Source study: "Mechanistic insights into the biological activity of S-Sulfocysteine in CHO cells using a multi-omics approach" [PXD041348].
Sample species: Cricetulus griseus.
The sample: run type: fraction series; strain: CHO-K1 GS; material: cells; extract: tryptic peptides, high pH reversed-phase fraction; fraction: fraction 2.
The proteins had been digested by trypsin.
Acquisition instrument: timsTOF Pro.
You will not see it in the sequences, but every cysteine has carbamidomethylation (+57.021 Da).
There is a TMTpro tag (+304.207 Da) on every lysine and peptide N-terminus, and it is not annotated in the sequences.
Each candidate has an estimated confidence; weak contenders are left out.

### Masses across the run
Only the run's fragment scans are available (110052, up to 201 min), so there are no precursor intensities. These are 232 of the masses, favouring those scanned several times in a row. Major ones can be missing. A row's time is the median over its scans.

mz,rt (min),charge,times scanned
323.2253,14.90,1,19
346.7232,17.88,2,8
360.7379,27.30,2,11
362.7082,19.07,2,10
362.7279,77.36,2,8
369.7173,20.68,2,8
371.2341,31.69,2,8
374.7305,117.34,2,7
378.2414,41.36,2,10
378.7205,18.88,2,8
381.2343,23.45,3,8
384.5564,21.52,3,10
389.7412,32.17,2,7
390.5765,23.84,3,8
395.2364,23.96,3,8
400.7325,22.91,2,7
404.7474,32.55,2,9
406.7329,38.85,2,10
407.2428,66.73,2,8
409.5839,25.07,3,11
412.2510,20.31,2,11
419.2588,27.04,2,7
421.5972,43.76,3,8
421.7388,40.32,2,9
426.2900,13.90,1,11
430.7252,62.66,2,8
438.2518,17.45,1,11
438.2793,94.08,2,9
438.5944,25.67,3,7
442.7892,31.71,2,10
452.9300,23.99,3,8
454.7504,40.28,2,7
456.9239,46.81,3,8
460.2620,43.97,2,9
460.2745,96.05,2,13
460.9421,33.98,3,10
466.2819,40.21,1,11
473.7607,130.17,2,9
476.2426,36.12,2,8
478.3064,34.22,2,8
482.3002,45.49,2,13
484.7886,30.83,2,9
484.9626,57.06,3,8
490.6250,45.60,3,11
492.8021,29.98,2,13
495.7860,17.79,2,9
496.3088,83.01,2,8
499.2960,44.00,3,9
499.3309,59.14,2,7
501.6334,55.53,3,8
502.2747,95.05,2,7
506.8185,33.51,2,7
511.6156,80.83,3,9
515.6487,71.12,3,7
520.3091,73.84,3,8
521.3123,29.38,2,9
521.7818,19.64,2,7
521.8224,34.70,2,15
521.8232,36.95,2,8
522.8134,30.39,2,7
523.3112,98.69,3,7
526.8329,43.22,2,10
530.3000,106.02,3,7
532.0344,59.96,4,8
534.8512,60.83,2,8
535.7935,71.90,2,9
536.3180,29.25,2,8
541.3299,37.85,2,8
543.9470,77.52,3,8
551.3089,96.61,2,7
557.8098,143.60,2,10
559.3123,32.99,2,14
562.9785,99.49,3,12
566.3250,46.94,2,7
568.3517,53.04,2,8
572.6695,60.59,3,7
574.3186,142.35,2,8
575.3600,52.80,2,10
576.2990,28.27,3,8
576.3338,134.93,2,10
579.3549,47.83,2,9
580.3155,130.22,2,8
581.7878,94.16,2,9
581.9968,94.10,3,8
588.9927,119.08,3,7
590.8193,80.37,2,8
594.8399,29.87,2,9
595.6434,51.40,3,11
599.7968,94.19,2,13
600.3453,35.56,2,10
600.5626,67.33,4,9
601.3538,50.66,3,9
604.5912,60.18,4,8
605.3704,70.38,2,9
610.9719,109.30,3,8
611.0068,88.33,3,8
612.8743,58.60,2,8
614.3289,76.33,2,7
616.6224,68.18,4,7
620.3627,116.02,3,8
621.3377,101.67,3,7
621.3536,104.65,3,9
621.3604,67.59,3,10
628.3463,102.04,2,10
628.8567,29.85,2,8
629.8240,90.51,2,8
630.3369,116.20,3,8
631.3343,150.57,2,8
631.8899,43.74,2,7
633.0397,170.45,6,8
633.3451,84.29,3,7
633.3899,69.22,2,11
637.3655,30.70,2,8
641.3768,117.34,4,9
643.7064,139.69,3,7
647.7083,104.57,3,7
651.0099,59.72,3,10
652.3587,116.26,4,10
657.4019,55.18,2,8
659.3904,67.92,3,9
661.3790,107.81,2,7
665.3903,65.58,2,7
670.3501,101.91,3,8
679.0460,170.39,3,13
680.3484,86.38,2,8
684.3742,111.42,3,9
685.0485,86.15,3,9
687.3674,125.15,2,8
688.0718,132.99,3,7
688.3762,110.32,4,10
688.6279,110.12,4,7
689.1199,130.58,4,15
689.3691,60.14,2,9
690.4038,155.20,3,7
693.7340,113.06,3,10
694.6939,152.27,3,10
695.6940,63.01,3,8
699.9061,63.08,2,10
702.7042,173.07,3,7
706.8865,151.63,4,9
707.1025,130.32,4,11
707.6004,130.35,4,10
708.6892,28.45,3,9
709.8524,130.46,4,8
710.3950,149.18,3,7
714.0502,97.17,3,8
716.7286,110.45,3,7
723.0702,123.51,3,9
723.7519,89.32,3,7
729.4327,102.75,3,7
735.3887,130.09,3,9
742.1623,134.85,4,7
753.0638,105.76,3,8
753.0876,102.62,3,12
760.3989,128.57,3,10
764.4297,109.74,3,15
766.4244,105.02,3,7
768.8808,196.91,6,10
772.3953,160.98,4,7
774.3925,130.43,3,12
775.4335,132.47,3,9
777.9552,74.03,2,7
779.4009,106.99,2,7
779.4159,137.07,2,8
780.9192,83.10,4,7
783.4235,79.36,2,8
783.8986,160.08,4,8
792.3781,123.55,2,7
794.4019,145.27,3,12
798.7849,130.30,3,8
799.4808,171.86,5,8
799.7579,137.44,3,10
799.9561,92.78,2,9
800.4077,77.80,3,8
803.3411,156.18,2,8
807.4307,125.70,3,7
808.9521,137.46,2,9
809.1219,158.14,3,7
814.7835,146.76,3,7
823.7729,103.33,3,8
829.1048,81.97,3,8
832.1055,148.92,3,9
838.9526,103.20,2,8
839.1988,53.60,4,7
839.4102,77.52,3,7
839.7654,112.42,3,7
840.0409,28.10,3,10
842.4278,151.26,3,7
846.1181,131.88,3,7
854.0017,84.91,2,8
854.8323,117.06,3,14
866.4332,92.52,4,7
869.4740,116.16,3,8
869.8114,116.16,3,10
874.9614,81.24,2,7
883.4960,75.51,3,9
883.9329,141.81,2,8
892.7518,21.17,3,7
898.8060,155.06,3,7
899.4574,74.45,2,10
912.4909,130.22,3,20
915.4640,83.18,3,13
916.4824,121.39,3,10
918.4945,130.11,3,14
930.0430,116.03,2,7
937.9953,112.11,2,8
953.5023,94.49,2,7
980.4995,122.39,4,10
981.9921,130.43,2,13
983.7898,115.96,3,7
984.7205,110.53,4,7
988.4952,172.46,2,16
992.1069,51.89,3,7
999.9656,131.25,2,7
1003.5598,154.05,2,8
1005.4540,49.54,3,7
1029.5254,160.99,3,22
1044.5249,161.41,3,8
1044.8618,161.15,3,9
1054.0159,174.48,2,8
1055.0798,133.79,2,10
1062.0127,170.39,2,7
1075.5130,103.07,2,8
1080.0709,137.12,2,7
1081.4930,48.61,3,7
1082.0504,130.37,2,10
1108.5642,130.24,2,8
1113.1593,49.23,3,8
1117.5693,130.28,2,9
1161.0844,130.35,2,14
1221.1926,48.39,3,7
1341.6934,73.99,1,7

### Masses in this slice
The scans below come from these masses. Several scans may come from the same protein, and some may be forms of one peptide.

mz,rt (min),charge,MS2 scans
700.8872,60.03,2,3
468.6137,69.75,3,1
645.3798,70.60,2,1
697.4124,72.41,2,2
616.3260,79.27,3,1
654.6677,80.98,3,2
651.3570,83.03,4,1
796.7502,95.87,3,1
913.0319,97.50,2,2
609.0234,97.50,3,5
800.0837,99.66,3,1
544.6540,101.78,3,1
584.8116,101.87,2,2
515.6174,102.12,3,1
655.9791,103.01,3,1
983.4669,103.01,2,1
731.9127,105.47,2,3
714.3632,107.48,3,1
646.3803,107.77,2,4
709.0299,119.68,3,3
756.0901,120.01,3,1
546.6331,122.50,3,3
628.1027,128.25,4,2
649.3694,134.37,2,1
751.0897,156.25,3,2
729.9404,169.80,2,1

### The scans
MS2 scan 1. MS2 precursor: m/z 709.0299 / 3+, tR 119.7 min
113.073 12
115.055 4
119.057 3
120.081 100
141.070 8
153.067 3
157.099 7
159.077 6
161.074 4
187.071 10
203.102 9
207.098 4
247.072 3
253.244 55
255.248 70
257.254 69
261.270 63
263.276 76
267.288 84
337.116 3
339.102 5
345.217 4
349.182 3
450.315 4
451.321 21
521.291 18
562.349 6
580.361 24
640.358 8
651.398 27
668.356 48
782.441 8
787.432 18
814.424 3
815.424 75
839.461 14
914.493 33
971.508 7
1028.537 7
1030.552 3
Matches:
- TDFFVGGEEGMAEK - very strong, 99%
From: Nuclear migration protein nudC (Nudc, A0A061IEW1)
Identified fragments: imm F = 120.081 | internal GE-CO = 159.077 | internal GE = 187.071 | y1 = 451.321 | b2 = 521.291 | y2-H2O = 562.349 | y2 = 580.361 | a3 = 640.358 | y3 = 651.398 | b3 = 668.356 | y4 = 782.441 | a4 = 787.432 | b4 = 815.424 | y5 = 839.461 | b5 = 914.493 | b6 = 971.508 | b7 = 1028.537

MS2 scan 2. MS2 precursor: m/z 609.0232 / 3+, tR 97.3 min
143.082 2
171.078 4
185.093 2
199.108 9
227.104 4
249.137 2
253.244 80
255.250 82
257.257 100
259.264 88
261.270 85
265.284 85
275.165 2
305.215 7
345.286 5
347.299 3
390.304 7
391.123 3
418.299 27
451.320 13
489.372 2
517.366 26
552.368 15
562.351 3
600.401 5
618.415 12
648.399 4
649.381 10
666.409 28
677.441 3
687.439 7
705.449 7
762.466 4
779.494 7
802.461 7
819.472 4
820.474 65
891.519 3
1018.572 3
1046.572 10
Matches:
- LVTSDPEINTK - very strong, 99%
From: Nuclear migration protein nudC (Nudc, A0A061IEW1)
Identified fragments: intact tag = 305.215 | a1 = 390.304 | b1 = 418.299 | y1 = 451.320 | a2 = 489.372 | b2 = 517.366 | y2 = 552.368 | b3-H2O = 600.401 | b3 = 618.415 | y3-H2O = 648.399 | y3-NH3 = 649.381 | y3 = 666.409 | b4-H2O = 687.439 | b4 = 705.449 | y4-NH3 = 762.466 | y4 = 779.494 | b5-H2O = 802.461 | b5 = 820.474 | y5-NH3 = 891.519 | a7 = 1018.572 | b7 = 1046.572

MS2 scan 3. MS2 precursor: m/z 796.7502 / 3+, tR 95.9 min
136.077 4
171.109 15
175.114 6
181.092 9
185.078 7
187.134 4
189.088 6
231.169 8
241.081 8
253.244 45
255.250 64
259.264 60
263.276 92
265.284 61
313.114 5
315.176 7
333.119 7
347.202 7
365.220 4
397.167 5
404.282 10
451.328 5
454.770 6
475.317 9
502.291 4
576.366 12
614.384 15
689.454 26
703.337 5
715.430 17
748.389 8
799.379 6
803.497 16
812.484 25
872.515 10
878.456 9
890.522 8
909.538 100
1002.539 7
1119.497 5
Matches:
- VATLNSEEESDPPTYK - very strong, 99%
From: Vigilin (Hdlbp, G3H4V0)
Identified fragments: imm Y = 136.077 | b1 = 404.282 | y1 = 451.328 | b2 = 475.317 | b3 = 576.366 | y2 = 614.384 | b4 = 689.454 | y3 = 715.430 | b5 = 803.497 | y4 = 812.484 | b6-H2O = 872.515 | b6 = 890.522 | y5 = 909.538 | b7-NH3 = 1002.539

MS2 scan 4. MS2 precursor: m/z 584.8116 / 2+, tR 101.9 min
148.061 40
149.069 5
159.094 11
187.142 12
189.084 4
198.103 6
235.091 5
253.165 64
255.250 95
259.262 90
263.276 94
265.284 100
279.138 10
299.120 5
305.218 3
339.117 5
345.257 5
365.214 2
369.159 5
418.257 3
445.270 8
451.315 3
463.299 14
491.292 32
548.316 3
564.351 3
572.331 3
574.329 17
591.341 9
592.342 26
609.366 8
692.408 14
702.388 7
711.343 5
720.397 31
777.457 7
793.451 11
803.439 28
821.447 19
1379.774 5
Matches:
- WTQTLSE - very strong, 99%
From: Nuclear migration protein nudC (Nudc, A0A061IEW1)
Identified fragments: y1 = 148.061 | imm W = 159.094 | y2 = 235.091 | a1 = 463.299 | b1 = 491.292 | a2 = 564.351 | b2-H2O = 574.329 | b2 = 592.342 | a3 = 692.408 | b3-H2O = 702.388 | b3 = 720.397 | a4 = 793.451 | b4-H2O = 803.439 | b4 = 821.447

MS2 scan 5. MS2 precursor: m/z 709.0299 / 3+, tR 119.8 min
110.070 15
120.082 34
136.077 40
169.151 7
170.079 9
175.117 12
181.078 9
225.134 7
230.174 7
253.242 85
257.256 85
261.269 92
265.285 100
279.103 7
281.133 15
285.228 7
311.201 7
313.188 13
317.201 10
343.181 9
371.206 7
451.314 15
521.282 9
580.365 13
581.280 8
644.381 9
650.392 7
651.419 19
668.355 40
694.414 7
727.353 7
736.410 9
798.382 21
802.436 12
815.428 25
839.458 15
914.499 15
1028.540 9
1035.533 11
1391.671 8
The same precursor as scan 1 and at about the same time. Recurring here: scan 1's b2, b3, b4, b5, b7, y1, y2 and y5.
Matches:
- TDFFVGGEEGMAEK - very strong, 99%
From: Nuclear migration protein nudC (Nudc, A0A061IEW1)
Identified fragments: imm F = 120.082 | y3-H2O++ = 317.201 | y1 = 451.314 | b2 = 521.282 | y2 = 580.365 | b3 = 668.355 | b4 = 815.428 | y5 = 839.458 | b5 = 914.499 | b7 = 1028.540

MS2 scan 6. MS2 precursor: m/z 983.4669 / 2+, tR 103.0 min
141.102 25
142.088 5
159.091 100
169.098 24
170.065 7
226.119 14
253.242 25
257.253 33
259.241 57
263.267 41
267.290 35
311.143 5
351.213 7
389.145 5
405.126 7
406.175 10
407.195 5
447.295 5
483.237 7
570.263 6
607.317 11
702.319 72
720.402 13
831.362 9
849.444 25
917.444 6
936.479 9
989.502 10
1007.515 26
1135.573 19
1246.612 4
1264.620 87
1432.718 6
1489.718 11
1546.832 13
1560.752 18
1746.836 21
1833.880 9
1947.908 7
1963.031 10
Matches:
- AACLESAQEPAGAWSN - very strong, 99%
From: Vigilin (Hdlbp, G3H4V0)
Identified fragments: internal PA-CO = 141.102 | imm W = 159.091 | internal PA = 169.098 | internal PAG = 226.119 | y3-NH3 = 389.145 | y3 = 406.175 | b2 = 447.295 | internal PAGAW = 483.237 | internal PAGAWS = 570.263 | b3 = 607.317 | y7 = 702.319 | b4 = 720.402 | y8 = 831.362 | b5 = 849.444 | b6 = 936.479 | b7-H2O = 989.502 | b7 = 1007.515 | b8 = 1135.573 | b9-H2O = 1246.612 | b9 = 1264.620 | b11 = 1432.718 | b12 = 1489.718 | b13 = 1560.752 | b14 = 1746.836 | b15 = 1833.880

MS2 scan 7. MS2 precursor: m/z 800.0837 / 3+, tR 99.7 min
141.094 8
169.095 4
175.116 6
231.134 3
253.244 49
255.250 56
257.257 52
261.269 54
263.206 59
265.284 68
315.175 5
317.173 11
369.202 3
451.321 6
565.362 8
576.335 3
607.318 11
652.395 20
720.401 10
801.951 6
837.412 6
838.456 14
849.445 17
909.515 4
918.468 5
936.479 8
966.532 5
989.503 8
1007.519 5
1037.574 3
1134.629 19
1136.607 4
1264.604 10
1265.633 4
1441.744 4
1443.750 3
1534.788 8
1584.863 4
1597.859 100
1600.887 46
Relative to scan 6, this peptide measures about 432.31 Da heavier. The peaks in common include scan 6's b3, b4, b5, b6, b7 and b9. Moved by the same mass: that scan's y7 to 1134.629 (y8 here).
Matches:
- AACLESAQEPAGAWSNK - very strong, 99%
From: Vigilin (Hdlbp, G3H4V0)
Identified fragments: y1 = 451.321 | y2 = 565.362 | b3 = 607.318 | y3 = 652.395 | b4 = 720.401 | b5 = 849.445 | y5 = 909.515 | b6-H2O = 918.468 | b6 = 936.479 | y6 = 966.532 | b7-H2O = 989.503 | b7 = 1007.519 | y7 = 1037.574 | y8 = 1134.629 | b9 = 1264.604

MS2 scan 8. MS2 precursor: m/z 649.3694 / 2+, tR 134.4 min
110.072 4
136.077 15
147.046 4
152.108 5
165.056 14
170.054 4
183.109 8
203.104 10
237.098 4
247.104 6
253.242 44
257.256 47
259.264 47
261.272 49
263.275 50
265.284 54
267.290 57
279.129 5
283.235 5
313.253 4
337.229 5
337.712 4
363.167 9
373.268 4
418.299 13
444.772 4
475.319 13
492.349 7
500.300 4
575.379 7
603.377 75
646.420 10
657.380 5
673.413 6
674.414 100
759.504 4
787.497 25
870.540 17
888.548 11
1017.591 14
Matches:
- LGQALTEVY - very strong, 99%
From: Vigilin (Hdlbp, G3H4V0)
Identified fragments: imm Y = 136.077 | b1 = 418.299 | b2 = 475.319 | a3 = 575.379 | b3 = 603.377 | a4 = 646.420 | b4 = 674.414 | a5 = 759.504 | b5 = 787.497 | b6-H2O = 870.540 | b6 = 888.548 | b7 = 1017.591

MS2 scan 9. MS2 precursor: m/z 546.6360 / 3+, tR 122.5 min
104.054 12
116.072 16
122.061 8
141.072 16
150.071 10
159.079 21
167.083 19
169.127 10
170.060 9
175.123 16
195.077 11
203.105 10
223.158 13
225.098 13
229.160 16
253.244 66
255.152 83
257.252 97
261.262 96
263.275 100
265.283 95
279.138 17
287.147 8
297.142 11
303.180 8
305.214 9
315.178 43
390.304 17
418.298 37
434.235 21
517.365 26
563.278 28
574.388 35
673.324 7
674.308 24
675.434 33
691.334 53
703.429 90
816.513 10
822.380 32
Matches:
- LVGEIMQETGTR - very strong, 99%
From: Vigilin (Hdlbp, G3H4V0)
Identified fragments: imm M = 104.054 | intact tag = 305.214 | y3-H2O = 315.178 | a1 = 390.304 | b1 = 418.298 | y4 = 434.235 | b2 = 517.365 | y5 = 563.278 | b3 = 574.388 | y6-H2O = 673.324 | y6-NH3 = 674.308 | a4 = 675.434 | y6 = 691.334 | b4 = 703.429 | b5 = 816.513 | y7 = 822.380

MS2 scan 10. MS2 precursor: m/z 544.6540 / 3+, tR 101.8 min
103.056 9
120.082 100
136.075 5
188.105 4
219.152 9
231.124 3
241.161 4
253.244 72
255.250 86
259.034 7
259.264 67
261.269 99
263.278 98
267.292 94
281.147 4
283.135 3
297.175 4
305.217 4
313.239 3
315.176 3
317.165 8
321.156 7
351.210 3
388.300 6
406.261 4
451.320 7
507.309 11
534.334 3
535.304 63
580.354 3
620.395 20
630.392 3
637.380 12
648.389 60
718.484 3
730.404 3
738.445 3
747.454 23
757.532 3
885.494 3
Matches:
- TEIVFTGEK - very strong, 99%
From: Vigilin (Hdlbp, G3H4V0)
Identified fragments: imm F = 120.082 | b1 = 406.261 | y1 = 451.320 | a2 = 507.309 | b2 = 535.304 | y2 = 580.354 | a3 = 620.395 | y3 = 637.380 | b3 = 648.389 | b4 = 747.454 | y5 = 885.494

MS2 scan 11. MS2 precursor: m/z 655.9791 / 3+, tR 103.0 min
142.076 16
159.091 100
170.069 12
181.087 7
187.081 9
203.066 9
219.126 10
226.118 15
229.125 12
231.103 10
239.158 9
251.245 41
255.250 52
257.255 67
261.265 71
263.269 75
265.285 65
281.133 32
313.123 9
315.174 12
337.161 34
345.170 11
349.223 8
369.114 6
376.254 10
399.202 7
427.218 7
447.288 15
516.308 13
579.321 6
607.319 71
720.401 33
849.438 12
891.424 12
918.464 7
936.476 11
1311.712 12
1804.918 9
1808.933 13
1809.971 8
The same neutral mass as scan 6, at another charge and at about the same time. Shared peaks include scan 6's b2, b3, b4, b5 and b6.
Matches:
- AACLESAQEPAGAWSN - moderate, 80%
From: Vigilin (Hdlbp, G3H4V0), if the peptide is right
Identified fragments: imm W = 159.091 | y2-NH3 = 203.066 | internal PAG = 226.118 | b1 = 376.254 | b2 = 447.288 | a3 = 579.321 | b3 = 607.319 | b4 = 720.401 | b5 = 849.438 | b6-H2O = 918.464 | b6 = 936.476

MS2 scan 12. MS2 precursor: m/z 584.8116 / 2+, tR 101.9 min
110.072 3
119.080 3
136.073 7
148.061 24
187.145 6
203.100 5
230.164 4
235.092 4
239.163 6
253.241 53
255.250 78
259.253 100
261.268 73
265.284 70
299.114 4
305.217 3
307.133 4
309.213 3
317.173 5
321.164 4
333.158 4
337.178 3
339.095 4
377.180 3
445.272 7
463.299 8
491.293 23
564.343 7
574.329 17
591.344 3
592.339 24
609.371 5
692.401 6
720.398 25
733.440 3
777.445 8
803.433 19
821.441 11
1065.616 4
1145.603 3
The same precursor as scan 4 and at about the same time. Shared peaks include scan 4's b1, b2, b3, b4, y1 and y2.
Matches:
- WTQTLSE - very strong, 99%
From: Nuclear migration protein nudC (Nudc, A0A061IEW1)
Identified fragments: y1 = 148.061 | y2 = 235.092 | a1 = 463.299 | b1 = 491.293 | a2 = 564.343 | b2-H2O = 574.329 | b2 = 592.339 | a3 = 692.401 | b3 = 720.398 | b4-H2O = 803.433 | b4 = 821.441

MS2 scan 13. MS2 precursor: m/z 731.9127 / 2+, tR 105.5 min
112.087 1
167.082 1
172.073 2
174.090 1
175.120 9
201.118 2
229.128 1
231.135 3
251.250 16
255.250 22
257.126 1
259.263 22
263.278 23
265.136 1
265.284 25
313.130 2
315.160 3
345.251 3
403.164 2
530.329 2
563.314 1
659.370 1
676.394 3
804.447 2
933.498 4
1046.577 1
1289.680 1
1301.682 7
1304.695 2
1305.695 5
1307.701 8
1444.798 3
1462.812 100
Matches:
- GNSLQEILER - strong, 90%
From: Vigilin (Hdlbp, G3H4V0)
Identified fragments: imm R-NH3 = 112.087 | y1 = 175.120 | y4 = 530.329 | b3 = 563.314 | y5 = 659.370 | b4 = 676.394 | b5 = 804.447 | b6 = 933.498 | b7 = 1046.577 | precursor = 1462.812

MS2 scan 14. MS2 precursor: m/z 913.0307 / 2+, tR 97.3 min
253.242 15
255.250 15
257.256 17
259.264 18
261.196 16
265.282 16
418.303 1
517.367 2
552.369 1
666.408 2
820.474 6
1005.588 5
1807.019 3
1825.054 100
The same neutral mass as scan 2, in a different charge state and at about the same time. The peaks in common include scan 2's b1, b2, b5, y2 and y3.
Matches:
- LVTSDPEINTK - strong, 90%
From: Nuclear migration protein nudC (Nudc, A0A061IEW1)
Identified fragments: b1 = 418.303 | b2 = 517.367 | y2 = 552.369 | y3 = 666.408 | b5 = 820.474 | y6 = 1005.588 | precursor = 1825.054

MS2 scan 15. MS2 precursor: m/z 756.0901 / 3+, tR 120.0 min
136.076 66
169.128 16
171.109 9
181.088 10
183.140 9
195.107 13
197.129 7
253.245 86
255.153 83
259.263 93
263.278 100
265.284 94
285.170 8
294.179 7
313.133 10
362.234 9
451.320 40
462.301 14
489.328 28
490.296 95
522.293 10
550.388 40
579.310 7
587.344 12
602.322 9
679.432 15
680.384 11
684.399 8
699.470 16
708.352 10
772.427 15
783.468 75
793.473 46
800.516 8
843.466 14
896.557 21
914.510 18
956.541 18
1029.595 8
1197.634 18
Matches:
- GQPPVIDGELYNEVK - very strong, 99%
From: Nuclear migration protein nudC (Nudc, A0A061IEW1)
Identified fragments: imm Y = 136.076 | internal PV = 197.129 | internal PPV = 294.179 | b1 = 362.234 | y1 = 451.320 | a2 = 462.301 | b2 = 490.296 | internal PPVID = 522.293 | y2 = 550.388 | internal PPVIDG = 579.310 | b3 = 587.344 | y3 = 679.432 | b4 = 684.399 | b5 = 783.468 | y4 = 793.473 | b6 = 896.557 | y5 = 956.541 | b9 = 1197.634

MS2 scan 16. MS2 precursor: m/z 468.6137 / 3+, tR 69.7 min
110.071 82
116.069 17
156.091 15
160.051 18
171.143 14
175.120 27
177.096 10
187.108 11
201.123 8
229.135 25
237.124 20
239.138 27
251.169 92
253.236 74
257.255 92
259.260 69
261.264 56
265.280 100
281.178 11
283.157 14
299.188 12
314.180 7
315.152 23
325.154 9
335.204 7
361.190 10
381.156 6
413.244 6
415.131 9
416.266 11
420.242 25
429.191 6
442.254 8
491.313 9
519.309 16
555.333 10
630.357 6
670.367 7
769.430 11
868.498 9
Matches:
- DVVVDIQRR - strong, 90%
From: Nuclear migration protein nudC (Nudc, A0A061IEW1)
Identified fragments: y1 = 175.120 | b1 = 420.242 | y3-NH3 = 442.254 | a2 = 491.313 | b2 = 519.309 | y4-NH3 = 555.333 | y5-NH3 = 670.367 | y6-NH3 = 769.430 | y7-NH3 = 868.498

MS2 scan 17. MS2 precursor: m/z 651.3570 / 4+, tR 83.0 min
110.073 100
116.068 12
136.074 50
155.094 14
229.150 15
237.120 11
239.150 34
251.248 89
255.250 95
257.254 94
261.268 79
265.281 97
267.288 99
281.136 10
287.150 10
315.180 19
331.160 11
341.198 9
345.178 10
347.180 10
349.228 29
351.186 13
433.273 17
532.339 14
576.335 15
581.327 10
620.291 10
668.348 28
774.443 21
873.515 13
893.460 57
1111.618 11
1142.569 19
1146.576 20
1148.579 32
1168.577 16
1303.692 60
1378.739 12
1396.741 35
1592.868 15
Matches:
- QVQNVHTGLDLTVPQHQEVR - strong, 90%
From: HCLS1-binding protein 3 (Hs1bp3, G3HDI8)
Identified fragments: imm H = 110.073 | b1 = 433.273 | b2 = 532.339 | y5 = 668.348 | b4 = 774.443 | b5 = 873.515 | y7 = 893.460 | b7 = 1111.618 | b10-H2O = 1378.739 | b10 = 1396.741

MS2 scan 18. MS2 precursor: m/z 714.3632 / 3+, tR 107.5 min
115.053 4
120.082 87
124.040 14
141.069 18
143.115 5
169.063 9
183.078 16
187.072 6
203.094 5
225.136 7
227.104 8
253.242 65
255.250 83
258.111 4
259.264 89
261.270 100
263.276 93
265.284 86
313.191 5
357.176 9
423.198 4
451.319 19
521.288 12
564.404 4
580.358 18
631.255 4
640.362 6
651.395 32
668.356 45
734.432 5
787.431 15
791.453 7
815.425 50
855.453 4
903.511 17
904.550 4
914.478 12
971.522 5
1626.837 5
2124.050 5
Relative to scan 1, this peptide measures about 16.00 Da heavier. Recurring here: that scan's b2, b3, b4, b6, y1, y2 and y3. Moved by the same mass: that scan's y5 to 855.453.
Matches:
- TDFFVGGEEGM[+15.9949]AEK - very strong, 99%
From: Nuclear migration protein nudC (Nudc, A0A061IEW1)
Identified fragments: imm F = 120.082 | y1 = 451.319 | b2 = 521.288 | y2 = 580.358 | a3 = 640.362 | y3 = 651.395 | b3 = 668.356 | y4-CH4SO = 734.432 | a4 = 787.431 | y5-CH4SO = 791.453 | b4 = 815.425 | y5 = 855.453 | b6 = 971.522

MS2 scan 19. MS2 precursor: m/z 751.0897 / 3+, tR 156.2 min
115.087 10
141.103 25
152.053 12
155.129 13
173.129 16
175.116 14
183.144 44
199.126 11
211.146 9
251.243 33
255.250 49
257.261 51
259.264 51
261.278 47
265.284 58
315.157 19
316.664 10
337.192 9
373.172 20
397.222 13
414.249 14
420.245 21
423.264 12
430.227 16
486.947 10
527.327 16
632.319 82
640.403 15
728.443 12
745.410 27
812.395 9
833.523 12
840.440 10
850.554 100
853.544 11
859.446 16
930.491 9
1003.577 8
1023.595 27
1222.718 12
Matches:
- DPDLGGAVSLGDPLLLPAAR - very strong, 99%
From: HCLS1-binding protein 3 (Hs1bp3, G3HDI8)
Identified fragments: y1 = 175.116 | internal SLGD = 373.172 | y4-NH3 = 397.222 | y4 = 414.249 | b1 = 420.245 | y5 = 527.327 | b3 = 632.319 | y6 = 640.403 | b4 = 745.410 | y8-NH3 = 833.523 | y8 = 850.554 | b6 = 859.446 | b7 = 930.491 | y12 = 1222.718

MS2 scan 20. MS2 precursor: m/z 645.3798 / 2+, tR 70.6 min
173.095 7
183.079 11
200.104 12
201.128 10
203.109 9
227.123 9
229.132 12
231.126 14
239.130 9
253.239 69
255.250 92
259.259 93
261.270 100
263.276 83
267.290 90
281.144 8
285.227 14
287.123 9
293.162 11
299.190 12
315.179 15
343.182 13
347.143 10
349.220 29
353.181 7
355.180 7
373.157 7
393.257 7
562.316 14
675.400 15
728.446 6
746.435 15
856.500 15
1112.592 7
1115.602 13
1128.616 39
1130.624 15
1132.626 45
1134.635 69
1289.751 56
Matches:
- EQLAQAVAR - strong, 90%
From: Vigilin (Hdlbp, G3H4V0)
Identified fragments: y2-NH3 = 229.132 | b2 = 562.316 | b3 = 675.400 | y7 = 728.446 | b4 = 746.435 | y8 = 856.500 | precursor = 1289.751

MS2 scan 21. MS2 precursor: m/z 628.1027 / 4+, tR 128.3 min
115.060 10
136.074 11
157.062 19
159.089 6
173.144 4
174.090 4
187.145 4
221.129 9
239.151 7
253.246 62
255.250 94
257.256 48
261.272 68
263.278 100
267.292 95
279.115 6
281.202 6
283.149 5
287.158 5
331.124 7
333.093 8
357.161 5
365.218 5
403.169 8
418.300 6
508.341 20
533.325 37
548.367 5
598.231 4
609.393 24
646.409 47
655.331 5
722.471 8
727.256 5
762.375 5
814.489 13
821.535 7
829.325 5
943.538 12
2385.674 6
Matches:
- IDLPAENSNSETIVITGK - very strong, 99%
From: Vigilin (Hdlbp, G3H4V0)
Identified fragments: internal ENS = 331.124 | b1 = 418.300 | y2 = 508.341 | b2 = 533.325 | y3 = 609.393 | b3 = 646.409 | y4 = 722.471 | b5 = 814.489 | y5 = 821.535 | b6 = 943.538

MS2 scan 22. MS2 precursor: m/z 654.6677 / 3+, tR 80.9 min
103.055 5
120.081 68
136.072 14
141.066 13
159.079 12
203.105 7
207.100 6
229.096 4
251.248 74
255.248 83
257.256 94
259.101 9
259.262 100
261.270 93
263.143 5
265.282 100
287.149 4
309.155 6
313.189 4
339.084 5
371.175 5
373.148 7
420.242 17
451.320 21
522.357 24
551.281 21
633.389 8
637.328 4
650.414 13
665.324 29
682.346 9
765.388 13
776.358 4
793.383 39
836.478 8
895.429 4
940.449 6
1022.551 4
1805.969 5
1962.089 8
Matches:
- DMNQFGEGEQAK - very strong, 99%
From: Vigilin (Hdlbp, G3H4V0)
Identified fragments: imm F = 120.081 | b1 = 420.242 | y1 = 451.320 | y2 = 522.357 | b2 = 551.281 | y3-NH3 = 633.389 | a3 = 637.328 | y3 = 650.414 | b3 = 665.324 | a4 = 765.388 | b4-NH3 = 776.358 | b4 = 793.383 | y5 = 836.478 | b5 = 940.449 | y7 = 1022.551

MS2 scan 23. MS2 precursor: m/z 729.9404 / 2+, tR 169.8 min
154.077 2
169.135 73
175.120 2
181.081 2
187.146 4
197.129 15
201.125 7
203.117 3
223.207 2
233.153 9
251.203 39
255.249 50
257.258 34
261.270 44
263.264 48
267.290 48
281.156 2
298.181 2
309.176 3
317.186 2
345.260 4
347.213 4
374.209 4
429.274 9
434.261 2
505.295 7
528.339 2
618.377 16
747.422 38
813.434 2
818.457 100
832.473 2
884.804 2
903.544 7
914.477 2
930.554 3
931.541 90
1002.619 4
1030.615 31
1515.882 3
Matches:
- EALEALVPVTI - very strong, 99%
From: Vigilin (Hdlbp, G3H4V0)
Identified fragments: internal VP-CO = 169.135 | internal VP = 197.129 | internal VT = 201.125 | y2 = 233.153 | y4 = 429.274 | b1 = 434.261 | b2 = 505.295 | y5 = 528.339 | b3 = 618.377 | b4 = 747.422 | b5 = 818.457 | a6 = 903.544 | b6 = 931.541 | a7 = 1002.619 | b7 = 1030.615

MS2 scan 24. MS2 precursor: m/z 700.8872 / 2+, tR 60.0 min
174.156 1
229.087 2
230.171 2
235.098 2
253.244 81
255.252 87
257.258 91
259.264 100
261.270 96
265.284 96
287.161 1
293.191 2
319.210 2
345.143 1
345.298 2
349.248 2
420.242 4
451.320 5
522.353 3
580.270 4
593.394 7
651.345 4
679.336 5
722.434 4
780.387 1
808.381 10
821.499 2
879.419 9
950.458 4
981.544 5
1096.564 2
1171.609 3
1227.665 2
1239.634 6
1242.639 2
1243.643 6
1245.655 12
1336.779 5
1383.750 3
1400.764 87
Matches:
- DCVEAAK - strong, 90%
From: Vigilin (Hdlbp, G3H4V0)
Identified fragments: b1 = 420.242 | y1 = 451.320 | y2 = 522.353 | b2 = 580.270 | y3 = 593.394 | a3 = 651.345 | b3 = 679.336 | y4 = 722.434 | a4 = 780.387 | b4 = 808.381 | y5 = 821.499 | b5 = 879.419 | b6 = 950.458 | y6 = 981.544 | precursor = 1400.764

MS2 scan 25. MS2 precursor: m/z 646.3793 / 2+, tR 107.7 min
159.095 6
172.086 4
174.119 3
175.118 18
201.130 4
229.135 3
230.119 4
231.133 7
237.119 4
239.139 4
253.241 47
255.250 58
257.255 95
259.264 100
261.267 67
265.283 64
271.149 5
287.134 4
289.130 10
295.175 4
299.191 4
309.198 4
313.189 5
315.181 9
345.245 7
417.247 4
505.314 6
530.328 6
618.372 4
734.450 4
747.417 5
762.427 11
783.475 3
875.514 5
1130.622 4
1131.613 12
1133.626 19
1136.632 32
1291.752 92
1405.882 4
Relative to scan 13, this peptide measures about 171.07 Da lighter. Recurring here: that scan's y1 and y4. Shifted by that mass: that scan's b6 to 762.427 (b4 here), b7 to 875.514 (b5 here).
Matches:
- SLQEILER - weak, 50%
From: Vigilin (Hdlbp, G3H4V0), if the peptide is right
Identified fragments: y1 = 175.118 | y2-NH3 = 287.134 | y3 = 417.247 | y4 = 530.328 | b4 = 762.427 | b5 = 875.514 | precursor = 1291.752

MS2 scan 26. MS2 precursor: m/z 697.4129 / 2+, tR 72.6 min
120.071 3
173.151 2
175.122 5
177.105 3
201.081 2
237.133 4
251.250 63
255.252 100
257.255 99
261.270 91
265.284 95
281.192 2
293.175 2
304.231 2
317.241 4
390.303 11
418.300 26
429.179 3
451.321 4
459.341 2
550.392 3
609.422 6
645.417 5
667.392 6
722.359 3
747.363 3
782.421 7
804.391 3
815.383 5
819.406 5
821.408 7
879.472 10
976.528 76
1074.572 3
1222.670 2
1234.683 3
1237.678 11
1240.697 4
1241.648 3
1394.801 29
Matches:
- IPPDSEK - moderate, 70%
- LPPDSEK - very weak, 25%
From: Vigilin (Hdlbp, G3H4V0)
Identified fragments (first sequence): a1 = 390.303 | b1 = 418.300 | y1 = 451.321 | y3 = 667.392 | y4 = 782.421 | y5 = 879.472 | y6 = 976.528

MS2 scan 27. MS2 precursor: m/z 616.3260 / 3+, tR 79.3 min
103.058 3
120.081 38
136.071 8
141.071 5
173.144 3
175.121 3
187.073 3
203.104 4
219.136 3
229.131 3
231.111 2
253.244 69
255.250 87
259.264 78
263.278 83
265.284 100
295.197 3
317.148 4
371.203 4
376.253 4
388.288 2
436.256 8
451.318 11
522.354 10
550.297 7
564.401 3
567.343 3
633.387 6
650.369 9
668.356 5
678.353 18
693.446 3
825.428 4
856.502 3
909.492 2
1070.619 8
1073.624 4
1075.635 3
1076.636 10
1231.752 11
Against scan 22, this peptide measures about 115.03 Da lighter. Shared peaks include that scan's y1 and y2. Shifted by that mass: scan 22's b2 to 436.256 (b1 here), b3 to 550.297 (b2 here), b4 to 678.353 (b3 here), b5 to 825.428 (b4 here).
Matches:
- MNQFGEGEQAK - strong, 85%
From: Vigilin (Hdlbp, G3H4V0)
Identified fragments: imm F = 120.081 | b1 = 436.256 | y1 = 451.318 | y2 = 522.354 | b2 = 550.297 | y3-NH3 = 633.387 | a3 = 650.369 | b3 = 678.353 | b4 = 825.428

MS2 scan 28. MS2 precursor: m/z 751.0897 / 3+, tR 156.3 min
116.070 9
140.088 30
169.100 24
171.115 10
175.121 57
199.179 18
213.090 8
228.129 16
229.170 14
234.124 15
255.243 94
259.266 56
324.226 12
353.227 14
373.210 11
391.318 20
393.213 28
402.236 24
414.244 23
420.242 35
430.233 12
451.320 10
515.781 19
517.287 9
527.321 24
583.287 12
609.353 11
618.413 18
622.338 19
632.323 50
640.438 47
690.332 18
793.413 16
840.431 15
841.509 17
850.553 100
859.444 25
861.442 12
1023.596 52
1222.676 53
Same precursor as scan 19 and at about the same time. Recurring here: that scan's b1, b3, b6, y1, y4, y5 and y8.
Matches:
- DPDLGGAVSLGDPLLLPAAR - strong, 90%
From: HCLS1-binding protein 3 (Hs1bp3, G3HDI8)
Identified fragments: y1 = 175.121 | internal PLL = 324.226 | y4 = 414.244 | b1 = 420.242 | b2 = 517.287 | y5 = 527.321 | b3 = 632.323 | y8 = 850.553 | b6 = 859.444

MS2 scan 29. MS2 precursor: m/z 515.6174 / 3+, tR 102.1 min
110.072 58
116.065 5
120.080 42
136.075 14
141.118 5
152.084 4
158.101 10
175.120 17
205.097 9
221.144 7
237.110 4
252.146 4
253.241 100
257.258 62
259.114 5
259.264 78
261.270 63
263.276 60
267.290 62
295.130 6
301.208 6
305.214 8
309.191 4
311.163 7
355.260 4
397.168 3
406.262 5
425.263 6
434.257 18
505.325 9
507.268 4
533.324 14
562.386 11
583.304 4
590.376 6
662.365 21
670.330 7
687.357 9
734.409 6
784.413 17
Matches:
- EVEVPFDLHR - very strong, 99%
From: Vigilin (Hdlbp, G3H4V0)
Identified fragments: imm H = 110.072 | imm F = 120.080 | y1 = 175.120 | intact tag = 305.214 | a1 = 406.262 | y3 = 425.263 | b1 = 434.257 | a2 = 505.325 | b2 = 533.324 | b3 = 662.365 | y5-NH3 = 670.330 | y5 = 687.357 | y6 = 784.413

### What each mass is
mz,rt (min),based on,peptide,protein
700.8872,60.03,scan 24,DCVEAAK,Hdlbp
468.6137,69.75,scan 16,DVVVDIQRR,Nudc
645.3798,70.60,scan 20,EQLAQAVAR,Hdlbp
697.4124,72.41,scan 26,IPPDSEK (I or L uncertain),Hdlbp
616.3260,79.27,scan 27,MNQFGEGEQAK,Hdlbp
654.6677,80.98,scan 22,DMNQFGEGEQAK,Hdlbp
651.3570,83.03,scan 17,QVQNVHTGLDLTVPQHQEVR,Hs1bp3
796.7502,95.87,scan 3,VATLNSEEESDPPTYK,Hdlbp
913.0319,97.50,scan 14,LVTSDPEINTK,Nudc
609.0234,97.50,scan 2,LVTSDPEINTK,Nudc
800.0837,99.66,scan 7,AACLESAQEPAGAWSNK,Hdlbp
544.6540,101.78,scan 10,TEIVFTGEK,Hdlbp
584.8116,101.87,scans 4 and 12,WTQTLSE,Nudc
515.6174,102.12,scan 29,EVEVPFDLHR,Hdlbp
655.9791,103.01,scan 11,AACLESAQEPAGAWSN (uncertain),"Hdlbp, if the peptide is right"
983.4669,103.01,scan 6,AACLESAQEPAGAWSN,Hdlbp
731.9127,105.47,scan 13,GNSLQEILER,Hdlbp
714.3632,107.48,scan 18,TDFFVGGEEGM[+15.9949]AEK,Nudc
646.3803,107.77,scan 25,SLQEILER (uncertain),"Hdlbp, if the peptide is right"
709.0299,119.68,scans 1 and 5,TDFFVGGEEGMAEK,Nudc
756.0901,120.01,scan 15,GQPPVIDGELYNEVK,Nudc
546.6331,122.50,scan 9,LVGEIMQETGTR,Hdlbp
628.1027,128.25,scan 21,IDLPAENSNSETIVITGK,Hdlbp
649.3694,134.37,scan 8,LGQALTEVY,Hdlbp
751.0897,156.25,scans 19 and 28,DPDLGGAVSLGDPLLLPAAR,Hs1bp3
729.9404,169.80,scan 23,EALEALVPVTI,Hdlbp

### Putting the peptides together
- Scans 1, 2, 4, 5, 12, 14, 15, 16 and 18: 5 peptides of Nuclear migration protein nudC (Nudc, A0A061IEW1). These scans cover residues 40-53, 174-180, 197-205, 213-227 and 257-267 of its 331 residues.
- Scans 3, 6, 7, 8, 9, 10, 13, 20, 21, 22, 23, 24, 26, 27 and 29: 15 peptides of Vigilin (Hdlbp, G3H4V0). These scans cover residues 26-41, 51-67, 91-102, 244-255, 266-283, 315-324, 350-358, 471-477, 615-632, 854-860 and 965-985 of its 1268 residues. Scans 11 and 25 may belong here too.
- Scans 17, 19 and 28: 2 peptides of HCLS1-binding protein 3 (Hs1bp3, G3HDI8). These scans cover residues 12-31 and 267-286 of its 390 residues.